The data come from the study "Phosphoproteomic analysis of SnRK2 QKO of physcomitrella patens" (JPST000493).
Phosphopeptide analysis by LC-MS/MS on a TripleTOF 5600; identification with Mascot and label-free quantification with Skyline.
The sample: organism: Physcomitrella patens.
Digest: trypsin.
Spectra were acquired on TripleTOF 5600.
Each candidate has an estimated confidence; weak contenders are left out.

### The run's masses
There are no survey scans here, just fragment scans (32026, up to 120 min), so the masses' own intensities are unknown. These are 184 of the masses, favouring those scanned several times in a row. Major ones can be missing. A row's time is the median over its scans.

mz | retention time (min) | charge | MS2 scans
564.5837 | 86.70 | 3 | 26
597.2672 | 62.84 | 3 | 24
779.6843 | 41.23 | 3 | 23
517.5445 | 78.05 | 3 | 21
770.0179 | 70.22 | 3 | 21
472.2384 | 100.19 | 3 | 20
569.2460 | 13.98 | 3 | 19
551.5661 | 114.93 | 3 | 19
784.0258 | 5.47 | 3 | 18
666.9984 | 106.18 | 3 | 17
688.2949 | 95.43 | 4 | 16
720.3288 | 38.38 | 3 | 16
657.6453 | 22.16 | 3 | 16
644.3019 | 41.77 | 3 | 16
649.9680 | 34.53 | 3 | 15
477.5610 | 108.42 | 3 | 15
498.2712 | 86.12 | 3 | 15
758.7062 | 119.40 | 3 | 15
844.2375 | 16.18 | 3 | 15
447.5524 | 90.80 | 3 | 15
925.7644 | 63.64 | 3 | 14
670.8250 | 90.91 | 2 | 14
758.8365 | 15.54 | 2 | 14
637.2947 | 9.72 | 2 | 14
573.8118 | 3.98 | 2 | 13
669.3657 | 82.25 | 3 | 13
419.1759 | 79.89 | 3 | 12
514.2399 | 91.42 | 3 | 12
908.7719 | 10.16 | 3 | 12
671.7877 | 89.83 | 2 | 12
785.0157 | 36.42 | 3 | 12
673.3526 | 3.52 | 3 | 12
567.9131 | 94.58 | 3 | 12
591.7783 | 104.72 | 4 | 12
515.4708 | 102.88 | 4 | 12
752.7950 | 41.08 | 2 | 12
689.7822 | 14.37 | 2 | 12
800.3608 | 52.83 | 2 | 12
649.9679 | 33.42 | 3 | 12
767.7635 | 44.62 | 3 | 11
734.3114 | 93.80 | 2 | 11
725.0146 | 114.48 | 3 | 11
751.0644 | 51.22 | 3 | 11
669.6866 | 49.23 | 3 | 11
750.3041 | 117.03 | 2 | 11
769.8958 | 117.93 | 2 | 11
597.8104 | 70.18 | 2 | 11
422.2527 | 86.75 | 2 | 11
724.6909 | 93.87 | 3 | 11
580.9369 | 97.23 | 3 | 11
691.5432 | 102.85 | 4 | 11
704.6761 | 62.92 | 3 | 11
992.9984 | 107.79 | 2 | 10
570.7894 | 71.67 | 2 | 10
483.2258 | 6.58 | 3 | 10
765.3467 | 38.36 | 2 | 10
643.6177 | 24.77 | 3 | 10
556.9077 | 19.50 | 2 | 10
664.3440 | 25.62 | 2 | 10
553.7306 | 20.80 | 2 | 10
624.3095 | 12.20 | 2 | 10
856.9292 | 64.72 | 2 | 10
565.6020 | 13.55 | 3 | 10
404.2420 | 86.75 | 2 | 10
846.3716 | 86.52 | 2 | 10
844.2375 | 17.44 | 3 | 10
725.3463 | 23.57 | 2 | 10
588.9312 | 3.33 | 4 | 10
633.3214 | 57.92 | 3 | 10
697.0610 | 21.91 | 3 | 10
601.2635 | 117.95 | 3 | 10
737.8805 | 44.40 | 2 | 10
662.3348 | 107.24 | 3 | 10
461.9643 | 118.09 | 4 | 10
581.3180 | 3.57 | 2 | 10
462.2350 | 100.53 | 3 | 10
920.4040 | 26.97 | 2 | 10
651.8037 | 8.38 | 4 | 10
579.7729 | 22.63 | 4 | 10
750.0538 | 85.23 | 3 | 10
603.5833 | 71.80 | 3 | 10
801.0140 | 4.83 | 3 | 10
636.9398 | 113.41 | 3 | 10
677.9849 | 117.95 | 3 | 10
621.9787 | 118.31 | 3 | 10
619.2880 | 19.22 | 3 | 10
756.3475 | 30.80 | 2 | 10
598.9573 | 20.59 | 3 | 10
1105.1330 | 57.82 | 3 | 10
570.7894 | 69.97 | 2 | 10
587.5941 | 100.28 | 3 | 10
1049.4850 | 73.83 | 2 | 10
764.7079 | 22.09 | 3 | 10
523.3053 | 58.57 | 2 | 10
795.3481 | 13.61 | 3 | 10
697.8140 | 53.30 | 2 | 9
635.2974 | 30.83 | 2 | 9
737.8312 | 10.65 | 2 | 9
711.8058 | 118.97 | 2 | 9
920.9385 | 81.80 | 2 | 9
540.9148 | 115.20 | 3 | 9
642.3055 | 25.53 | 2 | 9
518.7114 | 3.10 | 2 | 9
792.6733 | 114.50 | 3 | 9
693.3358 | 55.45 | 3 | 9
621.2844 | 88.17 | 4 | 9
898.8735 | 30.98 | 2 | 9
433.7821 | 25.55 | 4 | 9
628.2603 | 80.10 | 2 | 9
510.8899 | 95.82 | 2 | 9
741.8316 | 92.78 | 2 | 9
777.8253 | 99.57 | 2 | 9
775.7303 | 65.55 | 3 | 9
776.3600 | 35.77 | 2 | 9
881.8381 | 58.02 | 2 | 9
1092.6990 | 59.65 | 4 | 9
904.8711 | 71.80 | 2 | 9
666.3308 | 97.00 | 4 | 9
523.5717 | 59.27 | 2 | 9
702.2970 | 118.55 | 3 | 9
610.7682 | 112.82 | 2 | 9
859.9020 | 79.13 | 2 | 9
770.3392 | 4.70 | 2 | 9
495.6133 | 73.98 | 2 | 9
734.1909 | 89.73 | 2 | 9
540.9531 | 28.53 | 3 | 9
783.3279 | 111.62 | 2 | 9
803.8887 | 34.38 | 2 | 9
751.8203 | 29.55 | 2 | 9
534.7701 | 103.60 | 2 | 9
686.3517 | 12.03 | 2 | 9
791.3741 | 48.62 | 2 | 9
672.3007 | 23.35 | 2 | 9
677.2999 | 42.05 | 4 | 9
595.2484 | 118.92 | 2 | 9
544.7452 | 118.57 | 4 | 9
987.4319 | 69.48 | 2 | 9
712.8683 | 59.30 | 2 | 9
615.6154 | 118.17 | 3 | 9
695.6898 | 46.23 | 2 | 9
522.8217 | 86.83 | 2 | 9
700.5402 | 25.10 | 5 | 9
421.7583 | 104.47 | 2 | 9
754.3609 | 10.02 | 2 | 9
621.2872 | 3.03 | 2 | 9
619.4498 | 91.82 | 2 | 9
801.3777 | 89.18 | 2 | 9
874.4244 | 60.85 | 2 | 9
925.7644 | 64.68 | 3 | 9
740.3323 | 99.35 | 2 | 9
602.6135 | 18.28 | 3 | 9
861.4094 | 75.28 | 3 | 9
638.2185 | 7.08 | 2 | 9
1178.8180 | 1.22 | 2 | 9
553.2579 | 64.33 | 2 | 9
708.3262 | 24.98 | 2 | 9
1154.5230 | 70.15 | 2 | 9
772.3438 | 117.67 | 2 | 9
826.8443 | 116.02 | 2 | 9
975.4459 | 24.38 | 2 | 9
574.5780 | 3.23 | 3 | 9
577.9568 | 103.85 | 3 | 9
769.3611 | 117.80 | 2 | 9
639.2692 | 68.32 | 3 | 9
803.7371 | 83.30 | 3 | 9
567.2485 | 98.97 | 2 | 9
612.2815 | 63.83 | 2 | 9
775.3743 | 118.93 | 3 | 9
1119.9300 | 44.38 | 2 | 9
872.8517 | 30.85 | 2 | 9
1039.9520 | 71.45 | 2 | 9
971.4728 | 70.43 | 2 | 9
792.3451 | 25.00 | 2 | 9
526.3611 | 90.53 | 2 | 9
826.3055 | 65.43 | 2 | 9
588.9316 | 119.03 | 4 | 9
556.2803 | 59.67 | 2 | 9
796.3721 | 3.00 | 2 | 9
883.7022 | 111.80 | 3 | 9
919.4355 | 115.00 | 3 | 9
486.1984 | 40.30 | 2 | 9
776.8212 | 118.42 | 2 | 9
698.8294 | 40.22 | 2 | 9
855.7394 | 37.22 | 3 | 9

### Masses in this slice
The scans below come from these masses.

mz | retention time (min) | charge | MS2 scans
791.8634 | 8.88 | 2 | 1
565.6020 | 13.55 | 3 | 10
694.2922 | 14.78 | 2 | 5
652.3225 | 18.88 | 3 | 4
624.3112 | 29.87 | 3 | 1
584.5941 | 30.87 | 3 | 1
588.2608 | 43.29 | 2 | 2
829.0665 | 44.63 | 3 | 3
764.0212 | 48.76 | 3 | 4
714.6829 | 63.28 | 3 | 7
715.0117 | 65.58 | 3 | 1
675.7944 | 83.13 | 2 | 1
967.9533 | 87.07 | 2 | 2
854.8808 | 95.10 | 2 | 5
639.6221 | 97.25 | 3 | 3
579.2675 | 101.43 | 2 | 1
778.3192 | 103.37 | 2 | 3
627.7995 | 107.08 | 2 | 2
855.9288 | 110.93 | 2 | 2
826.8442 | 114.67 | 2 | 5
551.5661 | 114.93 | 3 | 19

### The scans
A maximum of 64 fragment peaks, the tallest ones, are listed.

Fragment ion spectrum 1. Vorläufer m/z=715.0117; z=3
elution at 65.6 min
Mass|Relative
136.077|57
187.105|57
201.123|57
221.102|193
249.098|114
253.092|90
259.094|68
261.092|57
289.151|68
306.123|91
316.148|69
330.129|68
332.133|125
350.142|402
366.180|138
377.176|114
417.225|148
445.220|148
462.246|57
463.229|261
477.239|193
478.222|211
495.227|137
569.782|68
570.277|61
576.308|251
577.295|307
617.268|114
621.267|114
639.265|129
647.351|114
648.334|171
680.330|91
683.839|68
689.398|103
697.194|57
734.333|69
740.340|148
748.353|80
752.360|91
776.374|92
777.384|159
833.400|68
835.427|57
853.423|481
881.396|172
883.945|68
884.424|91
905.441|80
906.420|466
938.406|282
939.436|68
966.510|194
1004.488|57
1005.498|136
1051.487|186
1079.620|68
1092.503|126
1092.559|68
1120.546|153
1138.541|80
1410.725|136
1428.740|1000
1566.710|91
Peptide candidates:
1. DHIEGSLEGLSVEEAVTSN(deam)R, 0.95
Peak annotations:
201.123  internal SL
253.092  b2
259.094  internal EE
289.151  y5^2
330.129  internal EEA
366.180  b3
377.176  y3
478.222  y4
495.227  b4
569.782  b11^2
577.295  y5
621.267  b6-H2O
639.265  b6
648.334  y6
683.839  b13^2
734.333  b7-H2O
748.353  b14^2
752.360  b7
777.384  y7
833.400  b16^2
881.396  b8
906.420  y8
938.406  b9
1005.498  y9
1051.487  b10
1092.503  y10
1120.546  b11-H2O
1138.541  b11
1566.710  b15

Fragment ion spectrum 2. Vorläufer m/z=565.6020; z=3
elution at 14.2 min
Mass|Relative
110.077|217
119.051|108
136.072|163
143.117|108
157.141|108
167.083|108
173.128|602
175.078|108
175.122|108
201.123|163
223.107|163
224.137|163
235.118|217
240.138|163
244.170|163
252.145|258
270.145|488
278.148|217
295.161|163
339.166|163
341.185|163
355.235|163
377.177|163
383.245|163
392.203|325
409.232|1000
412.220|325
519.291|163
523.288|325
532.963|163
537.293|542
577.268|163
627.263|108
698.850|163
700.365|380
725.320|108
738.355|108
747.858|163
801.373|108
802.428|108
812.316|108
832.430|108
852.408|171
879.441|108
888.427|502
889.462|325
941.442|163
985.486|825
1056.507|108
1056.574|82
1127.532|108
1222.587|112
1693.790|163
Peptide candidates:
1. SIS(ph)LSAAPSTYQPHR, 0.80
2. SISLS(ph)AAPSTYQPHR, 0.15
Positional isomers that this scan does not fully resolve.
Peak annotations (best match):
173.128  a2
175.122  y1
201.123  b2
235.118  internal PH
270.145  b3-H3PO4
392.203  y3-NH3
409.232  y3
537.293  y4
698.850  y13-H3PO4^2
700.365  y5
888.427  y7
985.486  y8
1056.507  y9

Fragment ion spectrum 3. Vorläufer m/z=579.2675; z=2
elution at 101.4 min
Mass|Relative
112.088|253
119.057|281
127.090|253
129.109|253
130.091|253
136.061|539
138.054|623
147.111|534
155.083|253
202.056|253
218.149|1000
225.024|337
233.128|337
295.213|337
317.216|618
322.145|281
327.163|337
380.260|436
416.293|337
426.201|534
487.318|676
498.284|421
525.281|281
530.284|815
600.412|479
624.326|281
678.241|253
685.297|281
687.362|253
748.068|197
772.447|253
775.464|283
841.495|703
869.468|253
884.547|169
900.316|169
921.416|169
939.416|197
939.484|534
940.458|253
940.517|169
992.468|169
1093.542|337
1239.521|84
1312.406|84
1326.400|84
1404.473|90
Peptide candidates:
1. AM(ox)S(ph)GDLAVVAK, 0.99
Peak annotations:
147.111  y1
218.149  y2
317.216  y3
416.293  y4
487.318  y5
530.284  parent-H3PO4^2
600.412  y6
678.241  b7-CH4SO
772.447  y8

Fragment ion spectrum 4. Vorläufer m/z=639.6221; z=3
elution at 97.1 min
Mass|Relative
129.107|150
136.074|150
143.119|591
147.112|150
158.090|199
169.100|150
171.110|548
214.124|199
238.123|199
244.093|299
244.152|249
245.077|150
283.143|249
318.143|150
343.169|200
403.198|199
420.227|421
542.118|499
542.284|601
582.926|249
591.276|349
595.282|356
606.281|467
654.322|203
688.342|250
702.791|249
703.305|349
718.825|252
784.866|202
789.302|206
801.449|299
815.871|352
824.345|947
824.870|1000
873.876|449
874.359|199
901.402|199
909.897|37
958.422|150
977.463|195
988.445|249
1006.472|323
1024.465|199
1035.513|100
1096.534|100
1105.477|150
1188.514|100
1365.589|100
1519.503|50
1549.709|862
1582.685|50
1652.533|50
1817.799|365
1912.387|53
Peptide candidates:
1. VAVNES(ph)GRPSSFGETSGR, 0.55
2. VAVNESGRPSS(ph)FGETSGR, 0.20
3. VAVNESGRPS(ph)SFGETSGR, 0.10
Positional isomers that this scan does not fully resolve.
Peak annotations (best match):
143.119  a2
158.090  y1-NH3
171.110  b2
403.198  y4-NH3
420.227  y4
606.281  y6
702.791  y13^2
824.345  y15^2
873.876  y16^2
1006.472  y10-H2O
1024.465  y10
1549.709  y15-H3PO4
1817.799  y17

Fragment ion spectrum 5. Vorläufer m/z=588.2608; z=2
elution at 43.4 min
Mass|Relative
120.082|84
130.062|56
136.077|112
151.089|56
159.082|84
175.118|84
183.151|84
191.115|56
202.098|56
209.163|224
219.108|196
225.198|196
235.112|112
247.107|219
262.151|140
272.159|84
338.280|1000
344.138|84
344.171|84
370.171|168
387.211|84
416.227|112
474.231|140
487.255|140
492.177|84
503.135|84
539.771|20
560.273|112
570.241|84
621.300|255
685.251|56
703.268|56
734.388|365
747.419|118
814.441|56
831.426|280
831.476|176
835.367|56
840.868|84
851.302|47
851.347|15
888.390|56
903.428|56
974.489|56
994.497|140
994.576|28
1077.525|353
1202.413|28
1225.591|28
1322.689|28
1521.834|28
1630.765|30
Peptide candidates:
1. T(ph)YPLFSPDR, 0.99
Peak annotations:
120.082  imm. F
136.077  imm. Y
175.118  y1
247.107  b2-H3PO4
370.171  y3-NH3
416.227  y7^2
474.231  y4
621.300  y5
734.388  y6
831.426  y7
903.428  b8-H3PO4
994.497  y8

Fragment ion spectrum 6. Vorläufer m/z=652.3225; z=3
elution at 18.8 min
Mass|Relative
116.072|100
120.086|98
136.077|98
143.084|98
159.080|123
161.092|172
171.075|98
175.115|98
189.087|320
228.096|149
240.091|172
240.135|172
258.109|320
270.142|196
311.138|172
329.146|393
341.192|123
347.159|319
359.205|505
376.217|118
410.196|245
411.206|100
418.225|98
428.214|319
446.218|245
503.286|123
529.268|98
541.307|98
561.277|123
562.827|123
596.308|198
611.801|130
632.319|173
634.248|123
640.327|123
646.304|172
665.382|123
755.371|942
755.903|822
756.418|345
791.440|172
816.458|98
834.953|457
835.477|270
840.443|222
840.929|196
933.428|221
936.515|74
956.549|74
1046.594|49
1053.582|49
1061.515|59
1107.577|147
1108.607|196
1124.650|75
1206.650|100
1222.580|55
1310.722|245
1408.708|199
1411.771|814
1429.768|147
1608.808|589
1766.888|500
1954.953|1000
Peptide candidates:
1. TSSAVTSVTASLRPAS(ph)PSR, 0.95
Peak annotations:
161.092  a2
171.075  b2-H2O
189.087  b2
258.109  b3-H2O
329.146  b4-H2O
341.192  y3-H2O
347.159  b4
359.205  y3
428.214  b5-H2O
446.218  b5
529.268  b6-H2O
561.277  y10^2
596.308  y6-H3PO4
611.801  y11^2
755.371  y14^2
791.440  y16-H3PO4^2
834.953  y17-H3PO4^2
840.443  y16^2
1222.580  y11
1310.722  y13-H3PO4
1408.708  y13
1411.771  b15-H2O
1429.768  b15
1608.808  y15
1766.888  y17
1954.953  parent

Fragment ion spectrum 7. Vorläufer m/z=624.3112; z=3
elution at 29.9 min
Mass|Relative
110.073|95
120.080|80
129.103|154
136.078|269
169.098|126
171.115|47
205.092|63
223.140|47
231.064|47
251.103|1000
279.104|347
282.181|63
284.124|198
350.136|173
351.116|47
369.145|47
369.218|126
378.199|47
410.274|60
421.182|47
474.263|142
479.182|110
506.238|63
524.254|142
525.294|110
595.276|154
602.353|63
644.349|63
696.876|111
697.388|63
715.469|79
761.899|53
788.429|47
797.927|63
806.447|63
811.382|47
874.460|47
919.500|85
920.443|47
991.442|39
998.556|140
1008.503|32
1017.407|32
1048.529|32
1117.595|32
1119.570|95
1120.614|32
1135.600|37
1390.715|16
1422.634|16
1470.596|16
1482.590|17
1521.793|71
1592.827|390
Peptide candidates:
1. DYAEGSLHPADLKPALSS, 0.90
Peak annotations:
110.073  imm. H
136.078  imm. Y
169.098  internal PA
251.103  a2
282.181  internal PAL
284.124  internal PAD
350.136  b3
421.182  internal HPAD
474.263  y5
479.182  b4
602.353  y6
696.876  y14^2
998.556  y10
1117.595  y11-H2O
1135.600  y11
1521.793  y15
1592.827  y16

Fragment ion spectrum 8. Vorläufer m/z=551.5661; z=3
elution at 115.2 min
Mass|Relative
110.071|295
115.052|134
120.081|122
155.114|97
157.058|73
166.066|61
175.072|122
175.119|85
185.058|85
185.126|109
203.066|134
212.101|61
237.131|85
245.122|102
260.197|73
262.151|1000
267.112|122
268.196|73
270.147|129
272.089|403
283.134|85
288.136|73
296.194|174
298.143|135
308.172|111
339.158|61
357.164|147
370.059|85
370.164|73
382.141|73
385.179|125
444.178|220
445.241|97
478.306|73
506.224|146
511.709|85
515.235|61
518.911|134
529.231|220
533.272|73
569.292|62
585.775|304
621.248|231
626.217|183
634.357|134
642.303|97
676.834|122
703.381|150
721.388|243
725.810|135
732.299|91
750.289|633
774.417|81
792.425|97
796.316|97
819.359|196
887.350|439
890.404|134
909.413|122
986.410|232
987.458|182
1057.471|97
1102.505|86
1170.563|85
Peptide candidates:
1. SDS(ph)LLAVHEDEDSR, 0.98
Peak annotations:
110.071  imm. H
175.072  a2
175.119  y1
185.058  b2-H2O
203.066  b2
245.122  y2-NH3
262.151  y2
272.089  b3-H3PO4
308.172  internal AVH
370.059  b3
385.179  b4-H3PO4
444.178  y7^2
506.224  y4
518.911  parent-H3PO4^3
529.231  y9^2
569.292  b6-H3PO4
585.775  y10^2
621.248  y5
642.303  y11^2
676.834  y12-H3PO4^2
725.810  y12^2
750.289  y6
887.350  y7
986.410  y8
1057.471  y9

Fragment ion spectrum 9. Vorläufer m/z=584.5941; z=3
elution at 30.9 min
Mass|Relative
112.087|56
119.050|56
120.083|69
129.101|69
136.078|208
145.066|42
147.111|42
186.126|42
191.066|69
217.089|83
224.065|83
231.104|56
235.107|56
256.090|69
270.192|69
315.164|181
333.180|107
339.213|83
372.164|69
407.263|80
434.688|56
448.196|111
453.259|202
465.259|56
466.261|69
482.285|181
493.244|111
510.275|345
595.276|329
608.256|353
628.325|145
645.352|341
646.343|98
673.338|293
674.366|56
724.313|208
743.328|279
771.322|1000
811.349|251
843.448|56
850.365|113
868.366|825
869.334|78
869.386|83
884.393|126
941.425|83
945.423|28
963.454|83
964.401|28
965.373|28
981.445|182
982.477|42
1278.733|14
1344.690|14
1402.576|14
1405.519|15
Peptide candidates:
1. RLS(ph)NGYLGSEFDEGK, 0.99
Peak annotations:
112.087  imm. R-NH3
120.083  imm. F
129.101  y1-H2O
136.078  imm. Y
147.111  y1
270.192  b2
315.164  y3-H2O
333.180  y3
339.213  b3-H3PO4
434.688  y8^2
448.196  y4
453.259  b4-H3PO4
510.275  b5-H3PO4
595.276  y5
608.256  b5
673.338  b6-H3PO4
724.313  y6
743.328  a6
771.322  b6
811.349  y7
843.448  b8-H3PO4
850.365  y8-H2O
868.366  y8
884.393  b7
941.425  b8
963.454  y9-H2O
981.445  y9
1402.576  b12-NH3

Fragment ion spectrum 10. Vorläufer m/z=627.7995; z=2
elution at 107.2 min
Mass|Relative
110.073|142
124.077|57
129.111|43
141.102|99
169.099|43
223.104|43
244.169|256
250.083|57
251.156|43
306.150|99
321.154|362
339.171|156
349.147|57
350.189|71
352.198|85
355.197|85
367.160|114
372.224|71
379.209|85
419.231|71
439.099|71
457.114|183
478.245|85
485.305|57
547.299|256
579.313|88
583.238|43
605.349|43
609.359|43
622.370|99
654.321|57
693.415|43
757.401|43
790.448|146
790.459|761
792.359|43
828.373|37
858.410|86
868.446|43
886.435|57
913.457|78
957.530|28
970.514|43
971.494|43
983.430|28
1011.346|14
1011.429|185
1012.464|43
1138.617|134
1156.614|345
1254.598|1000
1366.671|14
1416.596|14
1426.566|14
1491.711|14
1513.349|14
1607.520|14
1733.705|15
Peptide candidates:
1. (pyro)-QS(ph)SVPAHLQPK, 0.70
2. (pyro)-QSS(ph)VPAHLQPK, 0.30
Positional isomers that this scan does not fully resolve.
Peak annotations (best match):
110.073  imm. H
244.169  y2
355.197  y3-NH3
367.160  b4-H3PO4
372.224  y3
379.209  internal HLQ
485.305  y4
547.299  internal PAHLQ
605.349  y5-NH3
622.370  y5
693.415  y6
790.459  y7
913.457  b9-H3PO4
983.430  a9
1011.429  b9
1254.598  parent

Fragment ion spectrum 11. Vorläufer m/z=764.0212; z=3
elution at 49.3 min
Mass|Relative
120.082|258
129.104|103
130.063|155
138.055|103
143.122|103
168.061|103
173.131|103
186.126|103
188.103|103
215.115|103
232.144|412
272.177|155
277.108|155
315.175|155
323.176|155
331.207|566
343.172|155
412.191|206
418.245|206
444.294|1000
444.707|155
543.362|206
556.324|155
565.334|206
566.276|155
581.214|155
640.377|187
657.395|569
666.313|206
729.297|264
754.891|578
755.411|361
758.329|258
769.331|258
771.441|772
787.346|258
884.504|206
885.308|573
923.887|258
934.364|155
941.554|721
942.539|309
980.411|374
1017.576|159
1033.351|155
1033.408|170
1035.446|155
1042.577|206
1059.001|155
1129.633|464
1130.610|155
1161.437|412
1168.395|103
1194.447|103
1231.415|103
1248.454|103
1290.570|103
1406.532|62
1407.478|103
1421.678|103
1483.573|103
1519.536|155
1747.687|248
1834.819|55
Peptide candidates:
1. RGES(ph)SSSGGFESTGLNNVIVGR, 0.40
2. RGESS(ph)SSGGFESTGLNNVIVGR, 0.20
3. RGESSS(ph)SGGFESTGLNNVIVGR, 0.20
4. RGESSSS(ph)GGFESTGLNNVIVGR, 0.15
Positional isomers that this scan does not fully resolve.
Peak annotations (best match):
120.082  imm. F
215.115  y2-NH3
232.144  y2
315.175  a3
331.207  y3
343.172  b3
412.191  b4-H3PO4
444.294  y4
543.362  y5
556.324  y11-H2O^2
581.214  b11^2
640.377  y6-NH3
657.395  y6
771.441  y7
787.346  b9-H3PO4
885.308  b9
923.887  b18^2
941.554  y9
980.411  b19^2
1129.633  y11
1161.437  b11
1231.415  b12-NH3
1248.454  b12
1406.532  b14
1747.687  b17

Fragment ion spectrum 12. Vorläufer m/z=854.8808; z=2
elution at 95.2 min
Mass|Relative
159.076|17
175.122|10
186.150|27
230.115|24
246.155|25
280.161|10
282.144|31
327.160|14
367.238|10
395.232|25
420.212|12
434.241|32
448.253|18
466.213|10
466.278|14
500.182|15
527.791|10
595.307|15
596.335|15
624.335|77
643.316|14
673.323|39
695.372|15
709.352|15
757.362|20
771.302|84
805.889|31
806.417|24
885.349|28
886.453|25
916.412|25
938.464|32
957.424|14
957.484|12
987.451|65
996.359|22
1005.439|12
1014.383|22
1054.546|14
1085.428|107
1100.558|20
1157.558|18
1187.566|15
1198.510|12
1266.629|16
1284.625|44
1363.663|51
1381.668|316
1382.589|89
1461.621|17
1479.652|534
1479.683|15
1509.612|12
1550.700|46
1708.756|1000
Peptide candidates:
1. SAAPPSIAENPSSS(ph)SAR, 0.30
2. SAAPPSIAENPSSSS(ph)AR, 0.25
3. SAAPPSIAENPSS(ph)SSAR, 0.25
4. SAAPPSIAENPS(ph)SSSAR, 0.20
Positional isomers that this scan does not fully resolve.
Peak annotations (best match):
159.076  b2
230.115  b3
246.155  y2
282.144  internal PPS
327.160  b4
395.232  internal PPSI
500.182  y4
595.307  internal PPSIAE
624.335  b7
673.323  y7-H3PO4
695.372  b8
771.302  y7
805.889  parent-H3PO4^2
806.417  b9-H2O
885.349  y8
916.412  y9-H3PO4
938.464  b10
987.451  y10-H3PO4
996.359  y9-H2O
1014.383  y9
1085.428  y10
1187.566  y12-H3PO4
1198.510  y11
1284.625  y13-H3PO4
1381.668  y14-H3PO4
1382.589  y13
1461.621  y14-H2O
1479.652  y14
1550.700  y15
1708.756  parent

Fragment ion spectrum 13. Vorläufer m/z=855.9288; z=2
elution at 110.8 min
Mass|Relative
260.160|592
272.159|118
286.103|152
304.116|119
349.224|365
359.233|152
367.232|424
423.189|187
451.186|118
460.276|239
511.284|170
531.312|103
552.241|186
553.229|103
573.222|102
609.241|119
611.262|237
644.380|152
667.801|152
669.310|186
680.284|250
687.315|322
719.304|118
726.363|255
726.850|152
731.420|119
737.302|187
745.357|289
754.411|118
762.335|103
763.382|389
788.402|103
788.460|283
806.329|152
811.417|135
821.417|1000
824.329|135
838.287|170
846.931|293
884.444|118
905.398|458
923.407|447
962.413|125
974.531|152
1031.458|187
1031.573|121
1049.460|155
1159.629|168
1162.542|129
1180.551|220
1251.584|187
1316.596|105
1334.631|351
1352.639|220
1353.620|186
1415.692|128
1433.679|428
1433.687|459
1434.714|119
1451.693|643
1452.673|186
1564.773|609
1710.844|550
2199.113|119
Peptide candidates:
1. STDFTGAGSVGSIATVIGA, 0.99
Peak annotations:
260.160  y3
272.159  internal SIA
286.103  b3-H2O
304.116  b3
359.233  y4
423.189  a4
451.186  b4
460.276  y5
531.312  y6
552.241  b5
609.241  b6
680.284  b7
719.304  b8-H2O
731.420  y8
737.302  b8
788.460  y9
806.329  b9-H2O
824.329  b9
846.931  parent-H2O^2
905.398  b10-H2O
923.407  b10
962.413  b11-H2O
1031.573  y12
1049.460  b12-H2O
1159.629  y14
1162.542  b13-H2O
1180.551  b13
1251.584  b14
1334.631  b15-H2O
1352.639  b15
1433.687  b16-H2O
1451.693  b16
1564.773  b17
1710.844  parent

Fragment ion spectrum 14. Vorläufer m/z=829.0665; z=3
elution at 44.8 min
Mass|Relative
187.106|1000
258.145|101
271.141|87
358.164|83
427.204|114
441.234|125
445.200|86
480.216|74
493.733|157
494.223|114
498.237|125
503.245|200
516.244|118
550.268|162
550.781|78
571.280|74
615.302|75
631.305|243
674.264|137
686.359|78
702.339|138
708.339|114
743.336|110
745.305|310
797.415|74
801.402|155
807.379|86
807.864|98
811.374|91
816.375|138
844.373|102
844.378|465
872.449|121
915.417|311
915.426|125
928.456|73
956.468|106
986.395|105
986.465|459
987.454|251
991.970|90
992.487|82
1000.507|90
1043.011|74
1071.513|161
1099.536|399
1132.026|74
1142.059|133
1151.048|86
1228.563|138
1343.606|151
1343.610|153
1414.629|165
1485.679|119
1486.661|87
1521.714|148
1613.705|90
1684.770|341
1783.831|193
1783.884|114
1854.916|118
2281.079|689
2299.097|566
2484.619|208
Peptide candidates:
1. DRGSEEAVAAIEDAAQAVAGATGSAPA, 0.99
Peak annotations:
187.106  y2
258.145  y3
271.141  internal AAQ
493.733  b10^2
503.245  y6
550.268  b11^2
631.305  y8
674.264  b6
702.339  y9
743.336  b15^2
745.305  b7
801.402  y10
807.379  b16^2
844.378  b8
872.449  y11
915.417  b9
956.468  b20^2
986.465  b10
991.970  b21^2
1000.507  y12
1099.536  b11
1228.563  b12
1343.606  b13
1414.629  b14
1485.679  b15
1684.770  b17
1783.831  b18
1854.916  b19
2281.079  b25-H2O
2299.097  b25

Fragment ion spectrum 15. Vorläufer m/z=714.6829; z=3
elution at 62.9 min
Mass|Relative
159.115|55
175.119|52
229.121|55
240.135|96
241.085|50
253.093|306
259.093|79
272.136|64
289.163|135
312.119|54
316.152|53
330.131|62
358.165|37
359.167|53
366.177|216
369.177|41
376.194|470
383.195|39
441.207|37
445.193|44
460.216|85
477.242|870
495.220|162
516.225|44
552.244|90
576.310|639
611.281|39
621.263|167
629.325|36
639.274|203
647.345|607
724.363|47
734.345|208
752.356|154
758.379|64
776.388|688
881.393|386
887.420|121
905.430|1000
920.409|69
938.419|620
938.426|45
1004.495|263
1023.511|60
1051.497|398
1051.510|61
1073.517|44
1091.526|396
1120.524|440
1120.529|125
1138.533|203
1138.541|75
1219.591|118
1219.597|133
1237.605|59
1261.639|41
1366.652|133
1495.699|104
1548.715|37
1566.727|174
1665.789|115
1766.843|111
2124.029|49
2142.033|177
Against scan 1, this peptide measures about 0.99 Da lighter. Shared peaks include scan 1's b4, b6, b7, b8, b9, b10, b11 and b15. Shifted by that mass: scan 1's y3 to 376.194, y4 to 477.242, y5 to 576.310, y6 to 647.345, y7 to 776.388.
Peptide candidates:
1. DHIEGSLEGLSVEEAVTSNR, 0.99
Peak annotations:
175.119  y1
253.093  b2
259.093  internal EE
272.136  y2-NH3
289.163  y2
312.119  internal EEA-H2O
316.152  internal SVE
330.131  internal EEA
359.167  y3-NH3
366.177  b3
376.194  y3
441.207  b8^2
445.193  internal SVEE
460.216  y4-NH3
477.242  y4
495.220  b4
552.244  b5
576.310  y5
611.281  a6
621.263  b6-H2O
639.274  b6
647.345  y6
724.363  a7
734.345  b7-H2O
752.356  b7
758.379  y7-H2O
776.388  y7
881.393  b8
887.420  y8-H2O
905.430  y8
920.409  b9-H2O
938.419  b9
1004.495  y9
1023.511  a10
1051.510  b10
1073.517  y10-H2O
1091.526  y10
1120.529  b11-H2O
1138.541  b11
1219.597  b12-H2O
1237.605  b12
1261.639  y12
1366.652  b13
1495.699  b14
1548.715  b15-H2O
1566.727  b15
1665.789  b16
1766.843  b17
2142.033  parent

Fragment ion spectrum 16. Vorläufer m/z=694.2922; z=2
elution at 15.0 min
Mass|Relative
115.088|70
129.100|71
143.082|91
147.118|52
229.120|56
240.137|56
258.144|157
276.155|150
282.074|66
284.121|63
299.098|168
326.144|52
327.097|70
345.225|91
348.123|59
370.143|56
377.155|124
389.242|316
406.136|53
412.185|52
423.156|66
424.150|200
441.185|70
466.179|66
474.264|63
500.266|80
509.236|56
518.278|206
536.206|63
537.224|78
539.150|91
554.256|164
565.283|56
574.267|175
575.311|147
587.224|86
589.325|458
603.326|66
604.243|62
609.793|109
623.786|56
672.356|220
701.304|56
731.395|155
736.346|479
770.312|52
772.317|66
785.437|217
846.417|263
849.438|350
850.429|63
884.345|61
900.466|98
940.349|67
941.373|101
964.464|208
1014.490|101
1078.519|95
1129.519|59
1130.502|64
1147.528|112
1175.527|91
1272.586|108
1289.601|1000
Peptide candidates:
1. AAS(ph)NDLM(ox)AELEK, 0.99
Peak annotations:
115.088  a2
143.082  b2
229.120  internal DL
258.144  y2-H2O
276.155  y2
326.144  b4-H3PO4
348.123  internal M(ox)AE
389.242  y3
500.266  y4-H2O
518.278  y4
539.150  b5
554.256  b6-H3PO4
574.267  y10-H3PO4^2
589.325  y5
609.793  y11-H3PO4^2
672.356  y6-CH4SO
701.304  b7-H3PO4
736.346  y6
772.317  b8-H3PO4
785.437  y7-CH4SO
849.438  y7
900.466  y8-CH4SO
964.464  y8
1078.519  y9
1147.528  y10-H3PO4

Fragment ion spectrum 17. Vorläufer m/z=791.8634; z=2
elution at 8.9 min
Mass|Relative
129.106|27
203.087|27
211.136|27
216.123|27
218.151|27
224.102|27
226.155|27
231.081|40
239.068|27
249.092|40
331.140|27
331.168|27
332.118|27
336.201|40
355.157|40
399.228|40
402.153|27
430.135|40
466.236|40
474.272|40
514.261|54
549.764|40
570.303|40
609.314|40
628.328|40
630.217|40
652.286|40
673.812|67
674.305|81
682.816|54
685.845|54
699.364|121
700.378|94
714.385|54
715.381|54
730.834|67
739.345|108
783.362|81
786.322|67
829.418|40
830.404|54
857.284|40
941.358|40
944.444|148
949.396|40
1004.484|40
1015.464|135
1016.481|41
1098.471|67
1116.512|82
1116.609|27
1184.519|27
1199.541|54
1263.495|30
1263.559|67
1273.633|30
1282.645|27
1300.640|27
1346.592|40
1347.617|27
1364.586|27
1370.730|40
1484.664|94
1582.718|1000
Peptide candidates:
1. ERLDTVDDATM(ox)TLS, 0.99
Peak annotations:
399.228  b3
514.261  b4
549.764  b10-H2O^2
682.816  b12^2
714.385  b6
730.834  b13-NH3^2
739.345  b13^2
783.362  parent-NH3^2
829.418  b7
944.444  b8
1015.464  b9
1116.512  b10
1184.519  y11
1263.559  b11
1346.592  b12-H2O
1364.586  b12

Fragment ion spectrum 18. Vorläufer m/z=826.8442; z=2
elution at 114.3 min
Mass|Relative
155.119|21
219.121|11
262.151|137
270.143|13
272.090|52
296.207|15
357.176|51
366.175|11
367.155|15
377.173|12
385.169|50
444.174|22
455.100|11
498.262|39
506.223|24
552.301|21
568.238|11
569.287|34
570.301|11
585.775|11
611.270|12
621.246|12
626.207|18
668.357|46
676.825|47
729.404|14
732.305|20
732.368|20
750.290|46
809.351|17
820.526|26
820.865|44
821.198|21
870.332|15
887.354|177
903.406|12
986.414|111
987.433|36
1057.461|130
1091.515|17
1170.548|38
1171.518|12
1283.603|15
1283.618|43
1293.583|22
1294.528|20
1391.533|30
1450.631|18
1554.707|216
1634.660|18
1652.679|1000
The same neutral mass as scan 8, at another charge. The peaks in common include scan 8's y4, y5, y6, y7, y7^2, y8, y9 and y10^2.
Peptide candidates:
1. SDS(ph)LLAVHEDEDSR, 0.98
Peak annotations:
262.151  y2
272.090  b3-H3PO4
366.175  internal VHE
377.173  y3
385.169  b4-H3PO4
444.174  y7^2
498.262  b5-H3PO4
506.223  y4
569.287  b6-H3PO4
585.775  y10^2
621.246  y5
668.357  b7-H3PO4
676.825  y12-H3PO4^2
750.290  y6
870.332  y7-NH3
887.354  y7
903.406  b8
986.414  y8
1057.461  y9
1170.548  y10
1283.618  y11
1293.583  b12-H3PO4
1391.533  b12
1450.631  y12
1652.679  parent

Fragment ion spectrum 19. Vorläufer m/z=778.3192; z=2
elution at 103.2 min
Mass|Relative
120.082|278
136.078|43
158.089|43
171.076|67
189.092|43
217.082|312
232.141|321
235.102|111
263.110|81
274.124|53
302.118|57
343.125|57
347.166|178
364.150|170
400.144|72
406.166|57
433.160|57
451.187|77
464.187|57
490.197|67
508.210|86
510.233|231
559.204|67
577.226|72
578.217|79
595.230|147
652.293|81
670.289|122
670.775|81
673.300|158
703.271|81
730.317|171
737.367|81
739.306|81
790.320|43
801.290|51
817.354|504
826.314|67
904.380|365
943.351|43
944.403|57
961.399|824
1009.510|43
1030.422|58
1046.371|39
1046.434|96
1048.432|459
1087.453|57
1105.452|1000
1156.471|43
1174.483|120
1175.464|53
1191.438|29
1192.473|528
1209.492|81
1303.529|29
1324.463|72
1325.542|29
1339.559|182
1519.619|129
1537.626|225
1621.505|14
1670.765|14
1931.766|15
Peptide candidates:
1. TN(deam)FSGSGSSGYYDGR, 0.95
Peak annotations:
120.082  imm. F
136.078  imm. Y
158.089  y1-NH3
217.082  b2
232.141  y2
347.166  y3
364.150  b3
451.187  b4
490.197  b5-H2O
508.210  b5
510.233  y4
577.226  b6-H2O
578.217  b6-NH3
595.230  b6
670.289  y13^2
673.300  y5
730.317  y6
817.354  y7
826.314  b9
904.380  y8
961.399  y9
1030.422  y10-H2O
1048.432  y10
1087.453  y11-H2O
1105.452  y11
1174.483  y12-H2O
1175.464  y12-NH3
1191.438  b12-H2O
1192.473  y12
1209.492  b12
1339.559  y13

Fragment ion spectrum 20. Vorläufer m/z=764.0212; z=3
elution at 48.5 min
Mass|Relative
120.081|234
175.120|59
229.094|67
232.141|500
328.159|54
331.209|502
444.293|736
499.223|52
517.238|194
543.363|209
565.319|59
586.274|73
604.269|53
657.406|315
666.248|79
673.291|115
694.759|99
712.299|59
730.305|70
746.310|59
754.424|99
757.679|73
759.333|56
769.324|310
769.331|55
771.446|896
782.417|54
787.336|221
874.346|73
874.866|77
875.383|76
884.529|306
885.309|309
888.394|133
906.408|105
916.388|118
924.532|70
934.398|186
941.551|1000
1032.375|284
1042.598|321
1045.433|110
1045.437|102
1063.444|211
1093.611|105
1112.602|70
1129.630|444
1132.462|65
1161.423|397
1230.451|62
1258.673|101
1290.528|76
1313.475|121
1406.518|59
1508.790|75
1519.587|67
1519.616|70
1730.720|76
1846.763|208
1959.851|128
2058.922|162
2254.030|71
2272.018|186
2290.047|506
Peptide candidates:
1. RGESSSS(ph)GGFESTGLNNVIVGR, 0.90
2. RGESSS(ph)SGGFESTGLNNVIVGR, 0.05
Positional isomers that this scan does not fully resolve.
Peak annotations (best match):
120.081  imm. F
175.120  y1
229.094  internal NN
232.141  y2
328.159  internal NNV
331.209  y3
444.293  y4
499.223  b5-H2O
517.238  b5
543.363  y5
565.319  y11^2
604.269  b6
657.406  y6
666.248  b13-H2O^2
673.291  b7-H3PO4
694.759  b14-H2O^2
730.305  b8-H3PO4
754.424  y7-NH3
771.446  y7
787.336  b9-H3PO4
874.346  b17^2
884.529  y8
885.309  b9
924.532  y9-NH3
934.398  b10-H3PO4
941.551  y9
1032.375  b10
1042.598  y10
1063.444  b11-H3PO4
1112.602  y11-NH3
1129.630  y11
1161.423  b11
1230.451  b12-H2O
1258.673  y12
1406.518  b14
1519.616  b15
1846.763  b18
1959.851  b19
2058.922  b20
2290.047  parent

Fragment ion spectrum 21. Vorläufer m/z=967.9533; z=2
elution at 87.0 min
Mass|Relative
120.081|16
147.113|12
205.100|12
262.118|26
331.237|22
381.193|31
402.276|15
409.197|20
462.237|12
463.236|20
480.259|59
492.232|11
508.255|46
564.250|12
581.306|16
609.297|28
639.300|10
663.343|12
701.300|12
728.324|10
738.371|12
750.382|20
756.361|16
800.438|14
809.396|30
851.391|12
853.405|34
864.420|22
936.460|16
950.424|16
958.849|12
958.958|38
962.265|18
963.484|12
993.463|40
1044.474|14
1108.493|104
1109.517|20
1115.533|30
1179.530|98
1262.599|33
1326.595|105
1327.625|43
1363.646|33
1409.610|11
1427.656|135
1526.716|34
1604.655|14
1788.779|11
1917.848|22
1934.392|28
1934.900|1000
Peptide candidates:
1. GFGFVTFADENSM(ox)NAAIK, 0.99
Peak annotations:
120.081  imm. F
147.113  y1
205.100  b2
262.118  b3
331.237  y3
402.276  y4
480.259  a5
508.255  b5
581.306  a6
609.297  b6
663.343  y6
738.371  b7-H2O
750.382  y7
756.361  b7
809.396  b8-H2O
864.420  y8
958.958  parent-H2O^2
993.463  y9
1108.493  y10
1115.533  y11-CH4SO
1179.530  y11
1262.599  y12-CH4SO
1326.595  y12
1363.646  y13-CH4SO
1409.610  y13-H2O
1427.656  y13
1526.716  y14
1604.655  b15
1788.779  b17
1934.900  parent

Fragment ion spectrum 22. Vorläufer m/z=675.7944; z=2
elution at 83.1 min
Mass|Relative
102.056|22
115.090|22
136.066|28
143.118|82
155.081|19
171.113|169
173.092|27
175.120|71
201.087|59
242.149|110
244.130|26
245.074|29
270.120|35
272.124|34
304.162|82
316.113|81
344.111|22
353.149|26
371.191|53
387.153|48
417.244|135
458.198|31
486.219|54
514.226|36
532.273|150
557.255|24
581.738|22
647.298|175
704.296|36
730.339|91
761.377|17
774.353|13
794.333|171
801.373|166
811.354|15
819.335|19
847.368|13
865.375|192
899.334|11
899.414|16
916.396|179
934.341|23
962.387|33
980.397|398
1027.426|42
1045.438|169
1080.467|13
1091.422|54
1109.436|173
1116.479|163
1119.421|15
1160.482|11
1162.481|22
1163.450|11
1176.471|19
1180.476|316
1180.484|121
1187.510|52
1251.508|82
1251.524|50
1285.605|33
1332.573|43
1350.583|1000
Peptide candidates:
1. VAAEDAM(ox)DDIER, 0.99
Peak annotations:
143.118  a2
171.113  b2
173.092  internal AE-CO
175.120  y1
201.087  internal AE
242.149  b3
272.124  internal AAE
304.162  y2
316.113  internal AED
371.191  b4
387.153  internal AAED
417.244  y3
486.219  b5
532.273  y4
557.255  b6
581.738  y10-H2O^2
647.298  y5
704.296  b7
730.339  y6-CH4SO
794.333  y6
801.373  y7-CH4SO
847.368  y7-H2O
865.375  y7
916.396  y8-CH4SO
934.341  b9
962.387  y8-H2O
980.397  y8
1045.438  y9-CH4SO
1091.422  y9-H2O
1109.436  y9
1116.479  y10-CH4SO
1163.450  y10-NH3
1176.471  b11
1180.476  y10
1187.510  y11-CH4SO
1251.508  y11
1350.583  parent

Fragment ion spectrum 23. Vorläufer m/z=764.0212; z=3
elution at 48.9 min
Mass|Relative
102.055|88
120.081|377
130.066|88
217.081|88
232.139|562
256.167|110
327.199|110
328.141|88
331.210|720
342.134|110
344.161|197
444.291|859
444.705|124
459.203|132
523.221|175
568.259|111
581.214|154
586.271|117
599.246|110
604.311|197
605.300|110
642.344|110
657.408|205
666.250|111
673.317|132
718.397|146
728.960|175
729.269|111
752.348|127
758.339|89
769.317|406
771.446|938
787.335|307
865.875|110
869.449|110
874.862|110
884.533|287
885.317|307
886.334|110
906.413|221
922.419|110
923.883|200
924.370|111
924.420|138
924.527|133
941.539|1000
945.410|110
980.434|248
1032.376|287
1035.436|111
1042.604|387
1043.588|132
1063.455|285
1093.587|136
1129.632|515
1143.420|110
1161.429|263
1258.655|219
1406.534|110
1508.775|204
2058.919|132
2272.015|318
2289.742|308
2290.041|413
Peptide candidates:
1. RGES(ph)SSSGGFESTGLNNVIVGR, 0.30
2. RGESS(ph)SSGGFESTGLNNVIVGR, 0.25
3. RGESSS(ph)SGGFESTGLNNVIVGR, 0.25
4. RGESSSS(ph)GGFESTGLNNVIVGR, 0.20
Positional isomers that this scan does not fully resolve.
Peak annotations (best match):
102.055  imm. E
120.081  imm. F
217.081  internal ES
232.139  y2
331.210  y3
444.291  y4
581.214  b11^2
657.408  y6
666.250  b13-H2O^2
758.339  parent-NH3^3
771.446  y7
787.335  b9-H3PO4
884.533  y8
885.317  b9
923.883  b18^2
924.527  y9-NH3
941.539  y9
980.434  b19^2
1032.376  b10
1042.604  y10
1063.455  b11-H3PO4
1129.632  y11
1143.420  b11-H2O
1161.429  b11
1258.655  y12
1406.534  b14
2058.919  b20
2290.041  parent

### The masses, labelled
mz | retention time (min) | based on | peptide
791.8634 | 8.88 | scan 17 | ERLDTVDDATM(ox)TLS
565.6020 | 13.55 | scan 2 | SIS(ph)LSAAPSTYQPHR (site uncertain)
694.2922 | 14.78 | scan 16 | AAS(ph)NDLM(ox)AELEK
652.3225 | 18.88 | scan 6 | TSSAVTSVTASLRPAS(ph)PSR
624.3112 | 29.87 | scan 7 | DYAEGSLHPADLKPALSS
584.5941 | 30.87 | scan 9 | RLS(ph)NGYLGSEFDEGK
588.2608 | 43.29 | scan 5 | T(ph)YPLFSPDR
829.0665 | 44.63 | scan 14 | DRGSEEAVAAIEDAAQAVAGATGSAPA
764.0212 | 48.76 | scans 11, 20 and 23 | RGESSSS(ph)GGFESTGLNNVIVGR (site uncertain)
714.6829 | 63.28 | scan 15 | DHIEGSLEGLSVEEAVTSNR
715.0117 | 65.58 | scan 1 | DHIEGSLEGLSVEEAVTSN(deam)R
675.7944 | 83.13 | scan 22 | VAAEDAM(ox)DDIER
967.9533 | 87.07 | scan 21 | GFGFVTFADENSM(ox)NAAIK
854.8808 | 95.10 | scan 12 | SAAPPSIAENPSSS(ph)SAR (site uncertain)
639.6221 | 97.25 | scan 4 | VAVNES(ph)GRPSSFGETSGR (site uncertain)
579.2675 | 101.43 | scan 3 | AM(ox)S(ph)GDLAVVAK
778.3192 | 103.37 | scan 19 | TN(deam)FSGSGSSGYYDGR
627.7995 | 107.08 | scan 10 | (pyro)-QS(ph)SVPAHLQPK (site uncertain)
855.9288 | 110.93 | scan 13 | STDFTGAGSVGSIATVIGA
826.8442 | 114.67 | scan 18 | SDS(ph)LLAVHEDEDSR
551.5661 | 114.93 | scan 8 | SDS(ph)LLAVHEDEDSR